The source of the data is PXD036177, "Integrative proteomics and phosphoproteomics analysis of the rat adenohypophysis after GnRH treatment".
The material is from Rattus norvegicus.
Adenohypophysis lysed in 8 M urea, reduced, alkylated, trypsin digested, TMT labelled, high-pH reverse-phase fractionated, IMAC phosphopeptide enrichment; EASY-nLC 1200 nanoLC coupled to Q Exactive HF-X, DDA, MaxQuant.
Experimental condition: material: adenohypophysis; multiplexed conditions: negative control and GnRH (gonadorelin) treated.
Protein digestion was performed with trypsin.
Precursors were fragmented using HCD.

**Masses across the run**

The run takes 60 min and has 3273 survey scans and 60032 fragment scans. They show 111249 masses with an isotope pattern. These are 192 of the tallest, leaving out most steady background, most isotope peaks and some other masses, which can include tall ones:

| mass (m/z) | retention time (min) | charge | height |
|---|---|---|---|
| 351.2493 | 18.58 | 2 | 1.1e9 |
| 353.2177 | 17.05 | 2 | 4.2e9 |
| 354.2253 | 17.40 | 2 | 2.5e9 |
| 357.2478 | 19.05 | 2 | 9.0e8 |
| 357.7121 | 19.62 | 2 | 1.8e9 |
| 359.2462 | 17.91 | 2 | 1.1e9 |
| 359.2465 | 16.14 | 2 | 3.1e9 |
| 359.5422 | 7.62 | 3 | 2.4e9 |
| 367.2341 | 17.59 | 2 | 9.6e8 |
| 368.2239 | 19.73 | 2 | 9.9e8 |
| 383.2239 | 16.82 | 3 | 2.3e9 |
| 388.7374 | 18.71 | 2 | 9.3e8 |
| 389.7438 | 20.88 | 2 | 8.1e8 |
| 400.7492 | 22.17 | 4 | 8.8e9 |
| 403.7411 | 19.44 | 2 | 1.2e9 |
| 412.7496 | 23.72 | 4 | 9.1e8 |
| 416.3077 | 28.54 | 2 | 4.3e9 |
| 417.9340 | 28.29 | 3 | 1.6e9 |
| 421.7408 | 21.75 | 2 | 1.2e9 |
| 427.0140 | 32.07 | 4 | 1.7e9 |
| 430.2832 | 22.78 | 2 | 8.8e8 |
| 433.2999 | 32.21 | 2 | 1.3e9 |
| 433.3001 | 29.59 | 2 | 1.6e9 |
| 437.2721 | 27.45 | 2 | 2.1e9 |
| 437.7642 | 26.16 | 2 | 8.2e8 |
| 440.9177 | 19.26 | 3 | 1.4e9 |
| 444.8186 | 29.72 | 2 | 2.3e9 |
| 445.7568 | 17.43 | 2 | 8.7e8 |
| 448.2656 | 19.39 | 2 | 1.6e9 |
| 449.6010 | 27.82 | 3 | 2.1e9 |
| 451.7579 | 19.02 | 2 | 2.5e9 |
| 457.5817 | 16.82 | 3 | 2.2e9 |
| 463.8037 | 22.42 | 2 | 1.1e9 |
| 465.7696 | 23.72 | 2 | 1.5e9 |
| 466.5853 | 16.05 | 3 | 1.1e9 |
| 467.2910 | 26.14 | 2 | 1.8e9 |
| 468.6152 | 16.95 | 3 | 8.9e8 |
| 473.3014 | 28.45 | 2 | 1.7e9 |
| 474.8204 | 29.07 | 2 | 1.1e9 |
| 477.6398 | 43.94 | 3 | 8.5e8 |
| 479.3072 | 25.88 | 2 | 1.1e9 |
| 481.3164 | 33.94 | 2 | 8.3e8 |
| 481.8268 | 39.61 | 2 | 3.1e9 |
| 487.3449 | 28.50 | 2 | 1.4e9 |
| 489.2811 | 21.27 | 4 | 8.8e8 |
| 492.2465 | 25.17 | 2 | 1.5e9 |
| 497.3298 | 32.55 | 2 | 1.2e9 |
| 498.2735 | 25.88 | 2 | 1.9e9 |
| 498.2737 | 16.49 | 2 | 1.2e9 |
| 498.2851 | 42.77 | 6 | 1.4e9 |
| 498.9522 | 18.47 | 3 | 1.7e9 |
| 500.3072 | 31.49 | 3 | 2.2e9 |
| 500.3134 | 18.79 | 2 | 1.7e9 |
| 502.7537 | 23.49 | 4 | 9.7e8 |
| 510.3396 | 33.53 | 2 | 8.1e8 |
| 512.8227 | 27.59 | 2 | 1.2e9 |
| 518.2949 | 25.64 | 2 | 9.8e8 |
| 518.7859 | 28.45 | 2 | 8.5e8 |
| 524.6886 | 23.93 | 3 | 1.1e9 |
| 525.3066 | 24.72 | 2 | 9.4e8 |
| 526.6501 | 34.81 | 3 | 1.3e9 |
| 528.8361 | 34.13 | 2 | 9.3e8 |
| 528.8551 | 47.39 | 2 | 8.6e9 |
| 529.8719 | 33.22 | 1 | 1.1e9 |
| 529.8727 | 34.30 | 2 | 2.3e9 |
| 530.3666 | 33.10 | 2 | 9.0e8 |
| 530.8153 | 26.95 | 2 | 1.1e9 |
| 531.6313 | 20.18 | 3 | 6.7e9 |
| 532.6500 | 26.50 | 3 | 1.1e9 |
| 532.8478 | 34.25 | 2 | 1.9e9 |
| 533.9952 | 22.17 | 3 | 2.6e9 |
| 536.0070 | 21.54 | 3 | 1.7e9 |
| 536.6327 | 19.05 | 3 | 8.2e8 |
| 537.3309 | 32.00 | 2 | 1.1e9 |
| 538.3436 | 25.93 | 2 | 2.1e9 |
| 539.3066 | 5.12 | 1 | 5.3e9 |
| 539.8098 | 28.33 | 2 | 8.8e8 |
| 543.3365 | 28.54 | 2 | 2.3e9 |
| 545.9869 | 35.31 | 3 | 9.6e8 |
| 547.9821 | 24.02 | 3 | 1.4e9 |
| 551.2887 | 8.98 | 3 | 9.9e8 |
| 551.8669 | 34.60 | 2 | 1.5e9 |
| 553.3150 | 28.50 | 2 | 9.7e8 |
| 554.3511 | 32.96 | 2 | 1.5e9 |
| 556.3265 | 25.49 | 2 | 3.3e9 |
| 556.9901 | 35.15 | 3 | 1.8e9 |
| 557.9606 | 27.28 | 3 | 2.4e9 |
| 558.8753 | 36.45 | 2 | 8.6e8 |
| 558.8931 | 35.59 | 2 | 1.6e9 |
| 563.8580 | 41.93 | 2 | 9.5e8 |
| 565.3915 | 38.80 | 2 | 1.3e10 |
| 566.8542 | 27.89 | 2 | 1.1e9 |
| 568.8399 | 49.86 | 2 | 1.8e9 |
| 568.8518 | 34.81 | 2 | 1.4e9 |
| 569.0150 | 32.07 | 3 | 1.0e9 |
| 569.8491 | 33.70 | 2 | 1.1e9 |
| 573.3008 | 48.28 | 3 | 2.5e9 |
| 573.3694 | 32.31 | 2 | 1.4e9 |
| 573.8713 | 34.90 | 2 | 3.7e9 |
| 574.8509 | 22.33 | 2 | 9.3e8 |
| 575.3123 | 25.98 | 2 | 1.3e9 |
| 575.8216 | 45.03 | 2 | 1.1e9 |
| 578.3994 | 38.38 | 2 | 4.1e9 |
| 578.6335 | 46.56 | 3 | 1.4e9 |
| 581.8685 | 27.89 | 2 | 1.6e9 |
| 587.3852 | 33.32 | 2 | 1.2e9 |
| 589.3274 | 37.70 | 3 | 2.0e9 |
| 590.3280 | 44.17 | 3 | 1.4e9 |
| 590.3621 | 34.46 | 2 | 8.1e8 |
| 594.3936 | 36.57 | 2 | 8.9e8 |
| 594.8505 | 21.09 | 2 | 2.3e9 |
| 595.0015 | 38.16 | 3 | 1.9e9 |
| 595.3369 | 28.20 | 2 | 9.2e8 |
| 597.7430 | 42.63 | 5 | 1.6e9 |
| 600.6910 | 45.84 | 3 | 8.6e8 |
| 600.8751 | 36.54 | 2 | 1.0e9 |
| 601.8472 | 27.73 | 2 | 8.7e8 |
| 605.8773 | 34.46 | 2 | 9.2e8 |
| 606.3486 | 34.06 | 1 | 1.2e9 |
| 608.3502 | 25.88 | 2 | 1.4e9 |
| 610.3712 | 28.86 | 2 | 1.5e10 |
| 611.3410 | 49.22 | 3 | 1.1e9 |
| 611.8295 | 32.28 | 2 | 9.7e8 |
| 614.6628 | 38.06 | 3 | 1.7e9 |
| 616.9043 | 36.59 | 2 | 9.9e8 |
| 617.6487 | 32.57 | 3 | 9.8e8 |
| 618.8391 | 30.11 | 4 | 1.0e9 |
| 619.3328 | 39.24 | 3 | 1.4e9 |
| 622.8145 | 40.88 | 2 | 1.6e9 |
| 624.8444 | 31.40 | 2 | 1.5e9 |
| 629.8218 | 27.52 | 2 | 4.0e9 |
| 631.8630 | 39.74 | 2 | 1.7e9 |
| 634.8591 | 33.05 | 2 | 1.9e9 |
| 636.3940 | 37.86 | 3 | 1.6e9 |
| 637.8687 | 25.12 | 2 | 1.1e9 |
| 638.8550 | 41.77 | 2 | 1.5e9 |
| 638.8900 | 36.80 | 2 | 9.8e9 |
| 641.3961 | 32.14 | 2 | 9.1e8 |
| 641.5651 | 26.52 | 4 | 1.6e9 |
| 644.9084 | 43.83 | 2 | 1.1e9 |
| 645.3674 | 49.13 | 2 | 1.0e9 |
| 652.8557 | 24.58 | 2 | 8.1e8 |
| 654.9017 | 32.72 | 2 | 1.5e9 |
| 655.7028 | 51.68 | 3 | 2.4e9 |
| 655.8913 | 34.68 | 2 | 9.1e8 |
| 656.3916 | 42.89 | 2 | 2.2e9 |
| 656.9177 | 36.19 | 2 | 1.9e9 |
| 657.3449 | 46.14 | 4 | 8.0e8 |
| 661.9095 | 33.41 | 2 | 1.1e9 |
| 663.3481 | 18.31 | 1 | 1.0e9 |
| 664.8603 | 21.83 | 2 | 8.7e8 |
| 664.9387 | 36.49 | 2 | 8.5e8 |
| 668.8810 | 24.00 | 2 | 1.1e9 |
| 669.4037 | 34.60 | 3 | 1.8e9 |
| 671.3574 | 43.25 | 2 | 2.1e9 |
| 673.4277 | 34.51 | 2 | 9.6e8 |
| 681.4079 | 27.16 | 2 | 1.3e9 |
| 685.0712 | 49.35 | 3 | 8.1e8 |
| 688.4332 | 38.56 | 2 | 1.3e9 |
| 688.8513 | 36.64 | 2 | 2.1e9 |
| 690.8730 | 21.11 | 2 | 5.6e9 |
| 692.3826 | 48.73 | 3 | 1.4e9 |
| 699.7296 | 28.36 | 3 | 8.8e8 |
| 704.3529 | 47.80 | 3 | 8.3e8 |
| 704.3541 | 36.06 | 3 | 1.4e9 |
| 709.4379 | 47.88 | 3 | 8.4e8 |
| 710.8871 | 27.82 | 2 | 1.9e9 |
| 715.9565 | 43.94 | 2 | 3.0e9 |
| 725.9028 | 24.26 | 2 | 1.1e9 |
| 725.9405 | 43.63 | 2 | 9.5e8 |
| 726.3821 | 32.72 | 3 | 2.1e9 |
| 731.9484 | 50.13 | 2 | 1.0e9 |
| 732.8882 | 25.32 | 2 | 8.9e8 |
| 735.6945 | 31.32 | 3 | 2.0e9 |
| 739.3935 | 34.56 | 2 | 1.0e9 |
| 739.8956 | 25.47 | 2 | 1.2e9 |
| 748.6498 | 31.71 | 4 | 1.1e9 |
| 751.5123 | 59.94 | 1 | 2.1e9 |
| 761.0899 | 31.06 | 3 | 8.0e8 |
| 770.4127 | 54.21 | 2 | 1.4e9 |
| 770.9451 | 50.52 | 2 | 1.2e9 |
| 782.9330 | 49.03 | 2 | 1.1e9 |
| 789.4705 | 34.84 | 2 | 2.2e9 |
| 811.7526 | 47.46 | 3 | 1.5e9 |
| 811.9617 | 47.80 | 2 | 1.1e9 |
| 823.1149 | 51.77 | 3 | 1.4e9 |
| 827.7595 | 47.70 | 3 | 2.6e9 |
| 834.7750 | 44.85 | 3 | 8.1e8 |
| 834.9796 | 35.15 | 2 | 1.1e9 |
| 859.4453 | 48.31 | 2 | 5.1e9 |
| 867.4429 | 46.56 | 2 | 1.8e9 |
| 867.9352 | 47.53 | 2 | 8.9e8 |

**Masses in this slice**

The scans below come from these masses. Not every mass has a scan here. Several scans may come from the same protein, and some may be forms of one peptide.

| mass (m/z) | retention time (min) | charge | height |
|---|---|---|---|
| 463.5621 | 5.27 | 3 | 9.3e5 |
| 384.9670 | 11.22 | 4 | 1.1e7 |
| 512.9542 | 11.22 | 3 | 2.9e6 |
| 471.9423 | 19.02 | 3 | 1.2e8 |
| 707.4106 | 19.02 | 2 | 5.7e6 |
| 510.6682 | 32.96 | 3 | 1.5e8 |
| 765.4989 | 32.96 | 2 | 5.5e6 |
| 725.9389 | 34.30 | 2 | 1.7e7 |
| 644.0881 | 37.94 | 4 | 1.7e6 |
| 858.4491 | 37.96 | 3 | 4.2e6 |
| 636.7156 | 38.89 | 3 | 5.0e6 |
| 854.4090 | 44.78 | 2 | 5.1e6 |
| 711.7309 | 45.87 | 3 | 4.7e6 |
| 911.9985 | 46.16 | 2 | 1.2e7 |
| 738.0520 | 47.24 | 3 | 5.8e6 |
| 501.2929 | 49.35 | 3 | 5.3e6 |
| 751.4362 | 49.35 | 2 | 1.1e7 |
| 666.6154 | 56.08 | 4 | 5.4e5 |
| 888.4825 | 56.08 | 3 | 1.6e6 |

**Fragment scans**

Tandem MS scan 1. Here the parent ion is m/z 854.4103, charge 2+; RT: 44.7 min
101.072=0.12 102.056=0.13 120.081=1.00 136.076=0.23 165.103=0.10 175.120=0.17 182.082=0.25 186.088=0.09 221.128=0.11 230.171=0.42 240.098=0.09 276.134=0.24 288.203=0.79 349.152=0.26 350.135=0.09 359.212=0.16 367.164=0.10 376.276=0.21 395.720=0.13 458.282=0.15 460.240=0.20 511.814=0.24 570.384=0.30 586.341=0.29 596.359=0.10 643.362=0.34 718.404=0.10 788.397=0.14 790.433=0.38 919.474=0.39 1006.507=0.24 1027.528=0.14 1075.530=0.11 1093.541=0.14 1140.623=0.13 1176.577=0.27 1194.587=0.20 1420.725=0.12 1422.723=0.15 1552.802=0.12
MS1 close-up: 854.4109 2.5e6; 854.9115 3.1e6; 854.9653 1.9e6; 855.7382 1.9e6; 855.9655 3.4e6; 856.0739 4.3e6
Matched peaks: 182.082 y1, 367.164 y3, 359.212 b1, 458.282 b2, 586.341 b3, 643.362 b4, 790.433 b5, 919.474 b6, 1006.507 b7, 1093.541 b8, 1194.587 b9, 349.152 y3-H2O, 350.135 y3-NH3, 1075.530 b8-H2O, 1176.577 b9-H2O, 186.088 internal QG, 276.134 internal FQ, 101.072 imm. Q, 102.056 imm. E, 120.081 imm. F, 136.076 imm. Y, 230.171 whole tag
First choice: [TMT6plex]-EVQGFESSTFQGY [99%]
Source protein: Gelsolin (Gsn, Q68FP1)

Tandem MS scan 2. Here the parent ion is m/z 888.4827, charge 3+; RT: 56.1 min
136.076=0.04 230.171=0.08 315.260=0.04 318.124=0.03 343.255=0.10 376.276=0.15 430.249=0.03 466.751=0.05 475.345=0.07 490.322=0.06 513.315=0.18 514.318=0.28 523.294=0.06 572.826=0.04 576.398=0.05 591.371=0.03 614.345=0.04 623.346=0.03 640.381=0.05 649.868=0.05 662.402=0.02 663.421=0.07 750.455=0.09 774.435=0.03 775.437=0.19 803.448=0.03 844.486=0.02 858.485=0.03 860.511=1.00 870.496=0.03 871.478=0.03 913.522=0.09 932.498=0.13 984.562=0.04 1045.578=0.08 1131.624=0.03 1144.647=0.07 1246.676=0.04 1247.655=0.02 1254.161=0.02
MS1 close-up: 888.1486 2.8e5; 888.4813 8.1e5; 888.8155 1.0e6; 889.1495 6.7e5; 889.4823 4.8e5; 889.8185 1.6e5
Matched peaks: 376.276 y1, 475.345 y2, 576.398 y3, 663.421 y4, 750.455 y5, 913.522 y6, 984.562 y7, 1131.624 y8, 430.249 b2, 640.381 b4, 803.448 b5, 932.498 b6, 1045.578 b7, 1144.647 b8, 136.076 imm. Y, 230.171 whole tag
First choice: [TMT6plex]-AEPLYELVTATDFAYSSTVK[TMT6plex] [99%]
Source protein: Complement component C8 beta chain (C8b, P55314)

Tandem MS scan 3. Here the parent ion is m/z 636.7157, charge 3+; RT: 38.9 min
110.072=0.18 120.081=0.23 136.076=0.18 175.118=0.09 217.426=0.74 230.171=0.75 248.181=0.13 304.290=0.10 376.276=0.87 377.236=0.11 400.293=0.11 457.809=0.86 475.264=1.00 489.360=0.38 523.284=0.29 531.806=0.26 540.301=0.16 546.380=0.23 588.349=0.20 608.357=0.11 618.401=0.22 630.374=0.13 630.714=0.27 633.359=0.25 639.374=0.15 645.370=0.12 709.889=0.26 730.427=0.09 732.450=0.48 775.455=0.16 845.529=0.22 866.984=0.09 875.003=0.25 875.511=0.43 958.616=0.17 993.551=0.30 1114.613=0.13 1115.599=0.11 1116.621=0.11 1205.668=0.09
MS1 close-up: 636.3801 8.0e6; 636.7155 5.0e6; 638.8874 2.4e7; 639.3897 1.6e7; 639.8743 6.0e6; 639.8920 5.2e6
Matched peaks: 376.276 y1, 489.360 y2, 618.401 y3, 732.450 y4, 845.529 y5, 958.616 y6, 475.264 b4^2+, 531.806 b5^2+, 588.349 b6^2+, 645.370 b7^2+, 709.889 b8^2+, 730.427 b2-NH3, 523.284 b5-NH3^2+, 630.374 prec-H2O^3+, 630.714 prec-NH3^3+, 230.171 whole tag
First choice: [TMT6plex]-K[TMT6plex]C[Carbamidomethyl]SDILNEIK[TMT6plex] as its M+1 isotope [99%]
Source protein: Complement component C8 beta chain (C8b, P55314)

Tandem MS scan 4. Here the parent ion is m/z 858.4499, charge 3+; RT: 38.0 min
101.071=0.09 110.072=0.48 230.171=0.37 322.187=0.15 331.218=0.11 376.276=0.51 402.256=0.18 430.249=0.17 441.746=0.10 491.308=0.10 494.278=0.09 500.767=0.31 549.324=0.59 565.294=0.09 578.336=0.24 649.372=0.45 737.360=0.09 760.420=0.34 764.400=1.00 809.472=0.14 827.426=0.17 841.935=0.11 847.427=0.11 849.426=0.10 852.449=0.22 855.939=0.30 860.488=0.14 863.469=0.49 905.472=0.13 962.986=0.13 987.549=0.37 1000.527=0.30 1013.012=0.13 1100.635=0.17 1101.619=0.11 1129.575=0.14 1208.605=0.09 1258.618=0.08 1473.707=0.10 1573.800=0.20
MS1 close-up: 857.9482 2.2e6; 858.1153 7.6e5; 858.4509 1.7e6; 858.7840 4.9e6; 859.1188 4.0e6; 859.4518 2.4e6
Matched peaks: 376.276 y1, 491.308 y2, 578.336 y3, 649.372 y4, 764.400 y5, 863.469 y6, 1000.527 y7, 500.767 y7^2+, 1129.575 y8, 565.294 y8^2+, 1258.618 y9, 1473.707 y11, 737.360 y11^2+, 1013.012 y16^2+, 331.218 b1, 402.256 b2, 549.324 b3, 760.420 b5, 987.549 b7, 1100.635 b8, 1573.800 b12, 855.939 b13^2+, 905.472 b14^2+, 962.986 b15^2+, 847.427 b13-NH3^2+, 852.449 prec-H2O^3+, 101.071 imm. Q, 110.072 imm. H, 230.171 whole tag
First choice: [TMT6plex]-TAFPNVQINTEEHVDASDK[TMT6plex] [99%]
Source protein: Golgi-resident adenosine 3',5'-bisphosphate 3'-phosphatase (Bpnt2, D4AD37)

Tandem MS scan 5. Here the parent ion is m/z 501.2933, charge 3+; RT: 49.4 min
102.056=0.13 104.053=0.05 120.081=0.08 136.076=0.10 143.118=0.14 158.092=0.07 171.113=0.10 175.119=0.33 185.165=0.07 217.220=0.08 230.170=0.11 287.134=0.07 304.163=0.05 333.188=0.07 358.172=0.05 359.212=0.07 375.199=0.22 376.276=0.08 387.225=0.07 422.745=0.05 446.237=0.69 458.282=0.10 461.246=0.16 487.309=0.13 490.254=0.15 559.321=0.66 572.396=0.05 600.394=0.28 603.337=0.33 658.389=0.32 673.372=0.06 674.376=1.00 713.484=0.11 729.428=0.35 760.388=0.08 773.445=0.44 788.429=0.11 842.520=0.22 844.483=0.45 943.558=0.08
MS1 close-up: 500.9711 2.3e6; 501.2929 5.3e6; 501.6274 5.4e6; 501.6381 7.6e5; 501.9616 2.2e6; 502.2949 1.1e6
Matched peaks: 175.119 y1, 304.163 y2, 375.199 y3, 446.237 y4, 559.321 y5, 658.389 y6, 729.428 y7, 359.212 b1, 490.254 b2, 603.337 b3, 674.376 b4, 773.445 b5, 844.483 b6, 943.558 b7, 158.092 y1-NH3, 287.134 y2-NH3, 358.172 y3-NH3, 143.118 internal AV-CO, 171.113 internal AV, 102.056 imm. E, 104.053 imm. M, 230.170 whole tag
First choice: [TMT6plex]-EMLAVAVLAAER [99%]
Source protein: Golgi-resident adenosine 3',5'-bisphosphate 3'-phosphatase (Bpnt2, D4AD37)

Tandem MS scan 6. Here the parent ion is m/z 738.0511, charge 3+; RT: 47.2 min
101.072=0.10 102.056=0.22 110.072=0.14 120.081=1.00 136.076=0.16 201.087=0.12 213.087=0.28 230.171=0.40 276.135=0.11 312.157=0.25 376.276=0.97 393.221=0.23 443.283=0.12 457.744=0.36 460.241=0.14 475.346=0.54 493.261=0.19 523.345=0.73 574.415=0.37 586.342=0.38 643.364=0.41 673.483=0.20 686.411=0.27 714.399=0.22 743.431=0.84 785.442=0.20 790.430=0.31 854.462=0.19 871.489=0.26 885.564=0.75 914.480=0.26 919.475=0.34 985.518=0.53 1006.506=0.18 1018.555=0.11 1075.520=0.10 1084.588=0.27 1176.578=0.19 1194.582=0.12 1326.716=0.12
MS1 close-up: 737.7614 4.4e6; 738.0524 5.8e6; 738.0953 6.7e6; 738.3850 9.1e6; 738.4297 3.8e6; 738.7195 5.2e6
Relative to scan 1, this peptide measures about 504.33 Da heavier. The peaks in common include that scan's b3, b4, b5, b6, b7 and b9. Moved by the same mass: scan 1's y1 to 686.411 (y3 here), y3 to 871.489 (y5 here).
Matched peaks: 376.276 y1, 523.345 y2, 686.411 y3, 743.431 y4, 871.489 y5, 1018.555 y6, 586.342 b3, 643.364 b4, 790.430 b5, 919.475 b6, 1006.506 b7, 1194.582 b9, 854.462 y5-NH3, 1075.520 b8-H2O, 1176.578 b9-H2O, 276.135 internal FQ, 101.072 imm. Q, 102.056 imm. E, 120.081 imm. F, 136.076 imm. Y, 230.171 whole tag
First choice: [TMT6plex]-EVQGFESSTFQGYFK[TMT6plex] [99%]
Source protein: Gelsolin (Gsn, Q68FP1)

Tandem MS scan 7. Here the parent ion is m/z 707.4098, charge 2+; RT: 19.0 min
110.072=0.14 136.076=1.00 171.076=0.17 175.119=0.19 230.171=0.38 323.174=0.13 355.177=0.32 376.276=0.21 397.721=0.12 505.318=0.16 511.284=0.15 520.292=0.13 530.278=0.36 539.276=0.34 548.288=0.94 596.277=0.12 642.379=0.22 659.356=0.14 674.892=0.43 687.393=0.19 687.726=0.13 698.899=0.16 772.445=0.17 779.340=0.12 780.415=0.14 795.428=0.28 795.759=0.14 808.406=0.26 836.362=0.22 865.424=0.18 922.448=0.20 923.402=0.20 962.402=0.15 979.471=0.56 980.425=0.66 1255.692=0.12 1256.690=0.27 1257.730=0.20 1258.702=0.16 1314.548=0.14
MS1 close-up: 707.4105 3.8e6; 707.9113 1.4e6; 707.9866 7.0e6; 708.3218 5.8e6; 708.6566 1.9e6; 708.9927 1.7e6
Matched peaks: 376.276 y1, 505.318 y2, 642.379 y3, 659.356 b4, 772.445 b5, 698.899 prec-NH3^2+, 110.072 imm. H, 230.171 whole tag
First choice: [TMT6plex]-ESNVLHEK[TMT6plex] [90%]
Source protein: Golgi-resident adenosine 3',5'-bisphosphate 3'-phosphatase (Bpnt2, D4AD37)

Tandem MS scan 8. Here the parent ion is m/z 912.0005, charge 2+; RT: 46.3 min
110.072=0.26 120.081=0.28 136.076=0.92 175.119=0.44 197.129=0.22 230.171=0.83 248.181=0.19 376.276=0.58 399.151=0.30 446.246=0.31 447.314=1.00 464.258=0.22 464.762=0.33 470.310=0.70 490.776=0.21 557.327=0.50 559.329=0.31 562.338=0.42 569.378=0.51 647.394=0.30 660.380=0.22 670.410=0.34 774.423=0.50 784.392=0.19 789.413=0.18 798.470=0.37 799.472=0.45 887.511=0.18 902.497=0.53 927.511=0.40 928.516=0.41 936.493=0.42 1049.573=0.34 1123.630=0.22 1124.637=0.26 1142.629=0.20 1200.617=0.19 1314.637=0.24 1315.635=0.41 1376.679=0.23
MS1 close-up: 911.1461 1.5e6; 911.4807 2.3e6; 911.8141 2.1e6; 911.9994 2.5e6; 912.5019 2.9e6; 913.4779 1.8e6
Matched peaks: nothing assigned
First choice: not identified

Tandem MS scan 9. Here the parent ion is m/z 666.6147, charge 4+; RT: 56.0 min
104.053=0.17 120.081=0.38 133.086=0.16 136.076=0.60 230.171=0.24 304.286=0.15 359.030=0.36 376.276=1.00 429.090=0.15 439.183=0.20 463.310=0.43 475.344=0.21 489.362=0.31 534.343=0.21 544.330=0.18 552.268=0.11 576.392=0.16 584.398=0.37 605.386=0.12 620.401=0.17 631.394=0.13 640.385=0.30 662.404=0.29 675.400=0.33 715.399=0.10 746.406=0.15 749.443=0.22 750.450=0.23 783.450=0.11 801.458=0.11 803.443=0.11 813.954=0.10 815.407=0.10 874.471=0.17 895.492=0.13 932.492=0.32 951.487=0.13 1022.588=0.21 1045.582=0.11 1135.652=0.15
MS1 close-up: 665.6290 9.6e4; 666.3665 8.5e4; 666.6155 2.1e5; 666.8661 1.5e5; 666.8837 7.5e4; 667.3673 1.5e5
Same neutral mass as scan 2, in a different charge state and at about the same time. Recurring here: that scan's b4, b5, b6, b7, y1, y2, y3 and y5.
Matched peaks: 376.276 y1, 475.344 y2, 576.392 y3, 750.450 y5, 640.385 b4, 803.443 b5, 932.492 b6, 1045.582 b7, 439.183 internal YSST, 715.399 internal PLYELV, 120.081 imm. F, 136.076 imm. Y, 230.171 whole tag
First choice: [TMT6plex]-AEPLYELVTATDFAYSSTVK[TMT6plex] [90%]
Source protein: Complement component C8 beta chain (C8b, P55314)

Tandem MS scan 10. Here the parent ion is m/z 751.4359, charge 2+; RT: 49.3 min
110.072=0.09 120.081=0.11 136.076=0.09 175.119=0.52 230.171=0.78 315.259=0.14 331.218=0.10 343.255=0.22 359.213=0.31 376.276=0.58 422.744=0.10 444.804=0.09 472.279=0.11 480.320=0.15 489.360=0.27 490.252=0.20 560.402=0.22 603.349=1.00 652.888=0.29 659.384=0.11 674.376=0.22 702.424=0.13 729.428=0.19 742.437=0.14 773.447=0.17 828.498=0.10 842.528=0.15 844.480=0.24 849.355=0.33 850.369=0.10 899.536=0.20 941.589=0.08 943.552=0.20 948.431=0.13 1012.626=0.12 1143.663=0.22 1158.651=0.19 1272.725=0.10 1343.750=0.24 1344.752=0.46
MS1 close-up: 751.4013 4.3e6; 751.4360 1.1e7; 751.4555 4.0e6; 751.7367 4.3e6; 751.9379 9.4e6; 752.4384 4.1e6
Same neutral mass as scan 5, at another charge and at about the same time. Shared peaks include scan 5's b1, b2, b4, b5, b6, b7, y1 and y7.
Matched peaks: 175.119 y1, 729.428 y7, 828.498 y8, 899.536 y9, 1012.626 y10, 1143.663 y11, 359.213 b1, 490.252 b2, 674.376 b4, 773.447 b5, 844.480 b6, 943.552 b7, 331.218 a1, 742.437 prec-H2O^2+, 230.171 whole tag
First choice: [TMT6plex]-EMLAVAVLAAER [99%]
Source protein: Golgi-resident adenosine 3',5'-bisphosphate 3'-phosphatase (Bpnt2, D4AD37)

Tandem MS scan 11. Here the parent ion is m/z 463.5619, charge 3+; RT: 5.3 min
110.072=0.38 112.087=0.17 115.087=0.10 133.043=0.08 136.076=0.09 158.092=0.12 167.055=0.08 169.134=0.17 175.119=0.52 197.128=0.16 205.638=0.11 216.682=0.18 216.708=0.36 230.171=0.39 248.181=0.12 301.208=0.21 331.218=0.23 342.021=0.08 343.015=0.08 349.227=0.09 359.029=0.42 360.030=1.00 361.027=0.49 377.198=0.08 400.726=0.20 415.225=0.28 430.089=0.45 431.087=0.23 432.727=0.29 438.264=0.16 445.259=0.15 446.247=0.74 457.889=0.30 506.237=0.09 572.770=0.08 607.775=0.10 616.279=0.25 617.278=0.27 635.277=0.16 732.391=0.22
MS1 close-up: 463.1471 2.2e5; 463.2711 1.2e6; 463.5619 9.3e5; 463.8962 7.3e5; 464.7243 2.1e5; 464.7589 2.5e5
Matched peaks: 175.119 y1, 377.198 y3, 506.237 y4, 635.277 y5, 301.208 b1, 438.264 b2, 607.775 b8^2+, 158.092 y1-NH3, 617.278 y5-H2O, 457.889 prec-NH3^3+, 110.072 imm. H, 112.087 imm. R-NH3, 133.043 imm. C(cam), 230.171 whole tag
First choice: [TMT6plex]-AHC[Carbamidomethyl]REEMAR [99%]
Source protein: Coiled-coil domain-containing protein 93 (Ccdc93, Q5BJT7)

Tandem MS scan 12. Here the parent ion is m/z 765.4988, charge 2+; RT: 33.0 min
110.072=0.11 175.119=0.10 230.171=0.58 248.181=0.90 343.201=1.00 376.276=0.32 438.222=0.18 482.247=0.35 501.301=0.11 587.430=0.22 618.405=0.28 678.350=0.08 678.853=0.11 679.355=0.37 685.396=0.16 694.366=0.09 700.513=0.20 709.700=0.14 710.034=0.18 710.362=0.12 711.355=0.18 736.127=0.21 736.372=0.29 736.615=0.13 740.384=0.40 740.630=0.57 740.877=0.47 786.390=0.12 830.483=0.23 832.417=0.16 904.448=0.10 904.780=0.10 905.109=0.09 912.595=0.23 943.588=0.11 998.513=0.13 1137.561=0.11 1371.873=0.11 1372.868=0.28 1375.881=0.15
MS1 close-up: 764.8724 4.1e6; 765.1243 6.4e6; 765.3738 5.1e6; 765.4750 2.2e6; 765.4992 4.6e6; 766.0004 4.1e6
Matched peaks: 376.276 y1, 618.405 y3, 830.483 y5, 587.430 b1, 700.513 b2, 912.595 b4, 230.171 whole tag
First choice: [TMT6plex]-K[TMT6plex]LPDLEK[TMT6plex] [85%]
Source protein: Golgi-resident adenosine 3',5'-bisphosphate 3'-phosphatase (Bpnt2, D4AD37)

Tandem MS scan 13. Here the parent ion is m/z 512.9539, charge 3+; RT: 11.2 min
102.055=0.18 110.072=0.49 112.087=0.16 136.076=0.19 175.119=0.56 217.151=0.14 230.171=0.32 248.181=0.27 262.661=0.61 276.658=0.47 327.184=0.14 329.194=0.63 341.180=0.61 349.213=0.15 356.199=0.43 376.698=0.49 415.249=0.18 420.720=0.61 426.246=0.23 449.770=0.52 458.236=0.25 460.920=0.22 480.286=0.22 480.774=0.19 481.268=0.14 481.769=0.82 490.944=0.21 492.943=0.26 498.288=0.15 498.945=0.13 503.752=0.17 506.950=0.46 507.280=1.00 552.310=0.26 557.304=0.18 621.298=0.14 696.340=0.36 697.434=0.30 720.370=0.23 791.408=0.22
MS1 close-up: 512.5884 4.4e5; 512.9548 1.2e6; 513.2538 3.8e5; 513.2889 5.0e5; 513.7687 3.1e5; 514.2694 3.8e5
Matched peaks: 175.119 y1, 329.194 y3, 426.246 y4, 356.199 y6^2+, 420.720 y7^2+, 349.213 b4^2+, 506.950 prec-H2O^3+, 507.280 prec-NH3^3+, 102.055 imm. E, 112.087 imm. R-NH3, 230.171 whole tag
First choice: [TMT6plex]-RVPDEERPPGR [99%]
Source protein: Activating transcription factor 7 interacting protein (Atf7ip, A0A8I5ZNS2)

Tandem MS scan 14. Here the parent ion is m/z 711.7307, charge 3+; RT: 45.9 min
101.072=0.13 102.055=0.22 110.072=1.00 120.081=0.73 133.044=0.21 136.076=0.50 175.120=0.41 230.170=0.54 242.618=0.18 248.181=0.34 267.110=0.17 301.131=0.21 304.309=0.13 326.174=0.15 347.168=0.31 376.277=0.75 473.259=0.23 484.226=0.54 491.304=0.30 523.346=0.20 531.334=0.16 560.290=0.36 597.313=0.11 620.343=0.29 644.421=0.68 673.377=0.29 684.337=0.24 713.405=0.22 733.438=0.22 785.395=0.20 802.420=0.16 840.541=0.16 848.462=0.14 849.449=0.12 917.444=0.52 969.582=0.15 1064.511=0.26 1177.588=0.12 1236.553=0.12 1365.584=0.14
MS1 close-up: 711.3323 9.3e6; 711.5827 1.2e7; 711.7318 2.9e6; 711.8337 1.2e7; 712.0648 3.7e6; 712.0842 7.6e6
Matched peaks: 376.277 y1, 491.304 y2, 620.343 y3, 733.438 y4, 848.462 y5, 531.334 b3, 644.421 b4, 840.541 b6, 969.582 b7, 326.174 internal PVE, 101.072 imm. Q, 102.055 imm. E, 230.170 whole tag
First choice: [TMT6plex]-TSLLPVETSQDLEDK[TMT6plex] [99%]
Source protein: Activating transcription factor 7 interacting protein (Atf7ip, A0A8I5ZNS2)

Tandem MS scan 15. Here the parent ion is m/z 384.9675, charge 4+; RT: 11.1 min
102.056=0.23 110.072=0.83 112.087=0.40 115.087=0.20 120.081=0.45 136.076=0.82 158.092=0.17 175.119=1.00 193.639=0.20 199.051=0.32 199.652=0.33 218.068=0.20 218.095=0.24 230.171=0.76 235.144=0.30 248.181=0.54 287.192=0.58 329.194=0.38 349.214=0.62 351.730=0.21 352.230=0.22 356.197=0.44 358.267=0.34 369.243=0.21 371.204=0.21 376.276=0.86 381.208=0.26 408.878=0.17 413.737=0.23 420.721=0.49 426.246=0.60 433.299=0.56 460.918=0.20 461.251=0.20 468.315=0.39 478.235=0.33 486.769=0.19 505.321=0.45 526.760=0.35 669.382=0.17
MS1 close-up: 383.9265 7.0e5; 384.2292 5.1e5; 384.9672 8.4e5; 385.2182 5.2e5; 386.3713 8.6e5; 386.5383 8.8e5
The same neutral mass as scan 13, at another charge and at about the same time. The peaks in common include scan 13's b4^2+, y1, y3, y4, y6^2+ and y7^2+.
Matched peaks: 175.119 y1, 329.194 y3, 426.246 y4, 356.197 y6^2+, 420.721 y7^2+, 478.235 y8^2+, 526.760 y9^2+, 193.639 b1^2+, 349.214 b4^2+, 413.737 b5^2+, 371.204 b7^3+, 158.092 y1-NH3, 468.315 b2-NH3, 102.056 imm. E, 112.087 imm. R-NH3, 230.171 whole tag
First choice: [TMT6plex]-RVPDEERPPGR [99%]
Source protein: Activating transcription factor 7 interacting protein (Atf7ip, A0A8I5ZNS2)

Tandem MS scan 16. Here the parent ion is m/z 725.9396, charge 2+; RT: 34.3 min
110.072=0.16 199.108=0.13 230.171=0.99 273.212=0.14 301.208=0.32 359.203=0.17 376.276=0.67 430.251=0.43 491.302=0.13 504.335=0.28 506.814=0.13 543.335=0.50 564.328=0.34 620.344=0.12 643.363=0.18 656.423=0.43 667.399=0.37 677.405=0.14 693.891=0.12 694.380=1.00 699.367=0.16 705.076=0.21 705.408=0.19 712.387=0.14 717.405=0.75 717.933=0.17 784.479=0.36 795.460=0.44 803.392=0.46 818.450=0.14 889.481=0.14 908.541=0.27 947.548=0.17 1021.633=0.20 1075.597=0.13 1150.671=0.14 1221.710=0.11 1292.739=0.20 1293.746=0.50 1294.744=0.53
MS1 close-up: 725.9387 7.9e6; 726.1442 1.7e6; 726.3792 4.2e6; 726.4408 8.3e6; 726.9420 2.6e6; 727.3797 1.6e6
Matched peaks: 376.276 y1, 504.335 y2, 667.399 y3, 795.460 y4, 908.541 y5, 1021.633 y6, 1150.671 y7, 301.208 b1, 430.251 b2, 543.335 b3, 656.423 b4, 784.479 b5, 947.548 b6, 1075.597 b7, 273.212 a1, 230.171 whole tag
First choice: [TMT6plex]-AELIQYQK[TMT6plex] [99%]
Source protein: Coiled-coil domain-containing protein 93 (Ccdc93, Q5BJT7)
Likely also present: [TMT6plex]-AINDC[Carbamidomethyl]PTSSLATPEDK[TMT6plex] (3+, m/z 726.38): 491.302 y2, 620.344 y3, 643.363 b4, 803.392 b5, 818.450 y5, 889.481 y6

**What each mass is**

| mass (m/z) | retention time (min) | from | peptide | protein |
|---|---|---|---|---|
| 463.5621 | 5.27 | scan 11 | [TMT6plex]-AHC[Carbamidomethyl]REEMAR | Ccdc93 |
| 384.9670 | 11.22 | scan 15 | [TMT6plex]-RVPDEERPPGR | Atf7ip |
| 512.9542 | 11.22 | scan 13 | [TMT6plex]-RVPDEERPPGR | Atf7ip |
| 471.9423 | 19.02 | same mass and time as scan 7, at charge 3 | [TMT6plex]-ESNVLHEK[TMT6plex] | Bpnt2 |
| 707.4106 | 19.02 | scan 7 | [TMT6plex]-ESNVLHEK[TMT6plex] | Bpnt2 |
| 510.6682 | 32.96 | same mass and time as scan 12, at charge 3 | [TMT6plex]-K[TMT6plex]LPDLEK[TMT6plex] | Bpnt2 |
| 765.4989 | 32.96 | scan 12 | [TMT6plex]-K[TMT6plex]LPDLEK[TMT6plex] | Bpnt2 |
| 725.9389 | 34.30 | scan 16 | [TMT6plex]-AELIQYQK[TMT6plex] | Ccdc93 |
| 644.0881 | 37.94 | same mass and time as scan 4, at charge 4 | [TMT6plex]-TAFPNVQINTEEHVDASDK[TMT6plex] | Bpnt2 |
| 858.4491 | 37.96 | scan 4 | [TMT6plex]-TAFPNVQINTEEHVDASDK[TMT6plex] | Bpnt2 |
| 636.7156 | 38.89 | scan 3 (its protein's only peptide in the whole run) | [TMT6plex]-K[TMT6plex]C[Carbamidomethyl]SDILNEIK[TMT6plex] as its M+1 isotope | C8b (rests on one peptide) |
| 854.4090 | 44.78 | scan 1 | [TMT6plex]-EVQGFESSTFQGY | Gsn |
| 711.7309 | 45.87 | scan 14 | [TMT6plex]-TSLLPVETSQDLEDK[TMT6plex] | Atf7ip |
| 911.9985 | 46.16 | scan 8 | unlabelled | - |
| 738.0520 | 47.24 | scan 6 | [TMT6plex]-EVQGFESSTFQGYFK[TMT6plex] | Gsn |
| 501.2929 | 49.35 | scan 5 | [TMT6plex]-EMLAVAVLAAER | Bpnt2 |
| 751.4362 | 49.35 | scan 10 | [TMT6plex]-EMLAVAVLAAER | Bpnt2 |
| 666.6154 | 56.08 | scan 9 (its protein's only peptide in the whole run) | [TMT6plex]-AEPLYELVTATDFAYSSTVK[TMT6plex] | C8b (rests on one peptide) |
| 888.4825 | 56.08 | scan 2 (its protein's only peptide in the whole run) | [TMT6plex]-AEPLYELVTATDFAYSSTVK[TMT6plex] | C8b (rests on one peptide) |

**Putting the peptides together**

- Scans 1 and 6: 2 peptides of Gelsolin (Gsn, Q68FP1). These scans cover residues 146-160 of its 780 residues.
- Scans 2, 3 and 9: 2 peptides of Complement component C8 beta chain (C8b, P55314). These scans cover residues 401-410 and 466-485 of its 589 residues.
- Scans 4, 5, 7, 10 and 12: 4 peptides of Golgi-resident adenosine 3',5'-bisphosphate 3'-phosphatase (Bpnt2, D4AD37). These scans cover residues 63-74, 84-91, 121-139 and 347-353 of its 356 residues.
- Scans 11 and 16: 2 peptides of Coiled-coil domain-containing protein 93 (Ccdc93, Q5BJT7). These scans cover residues 405-413 and 490-497 of its 629 residues.
- Scans 13, 14 and 15: 2 peptides of Activating transcription factor 7 interacting protein (Atf7ip, A0A8I5ZNS2). These scans cover residues 507-521 and 586-596 of its 1317 residues.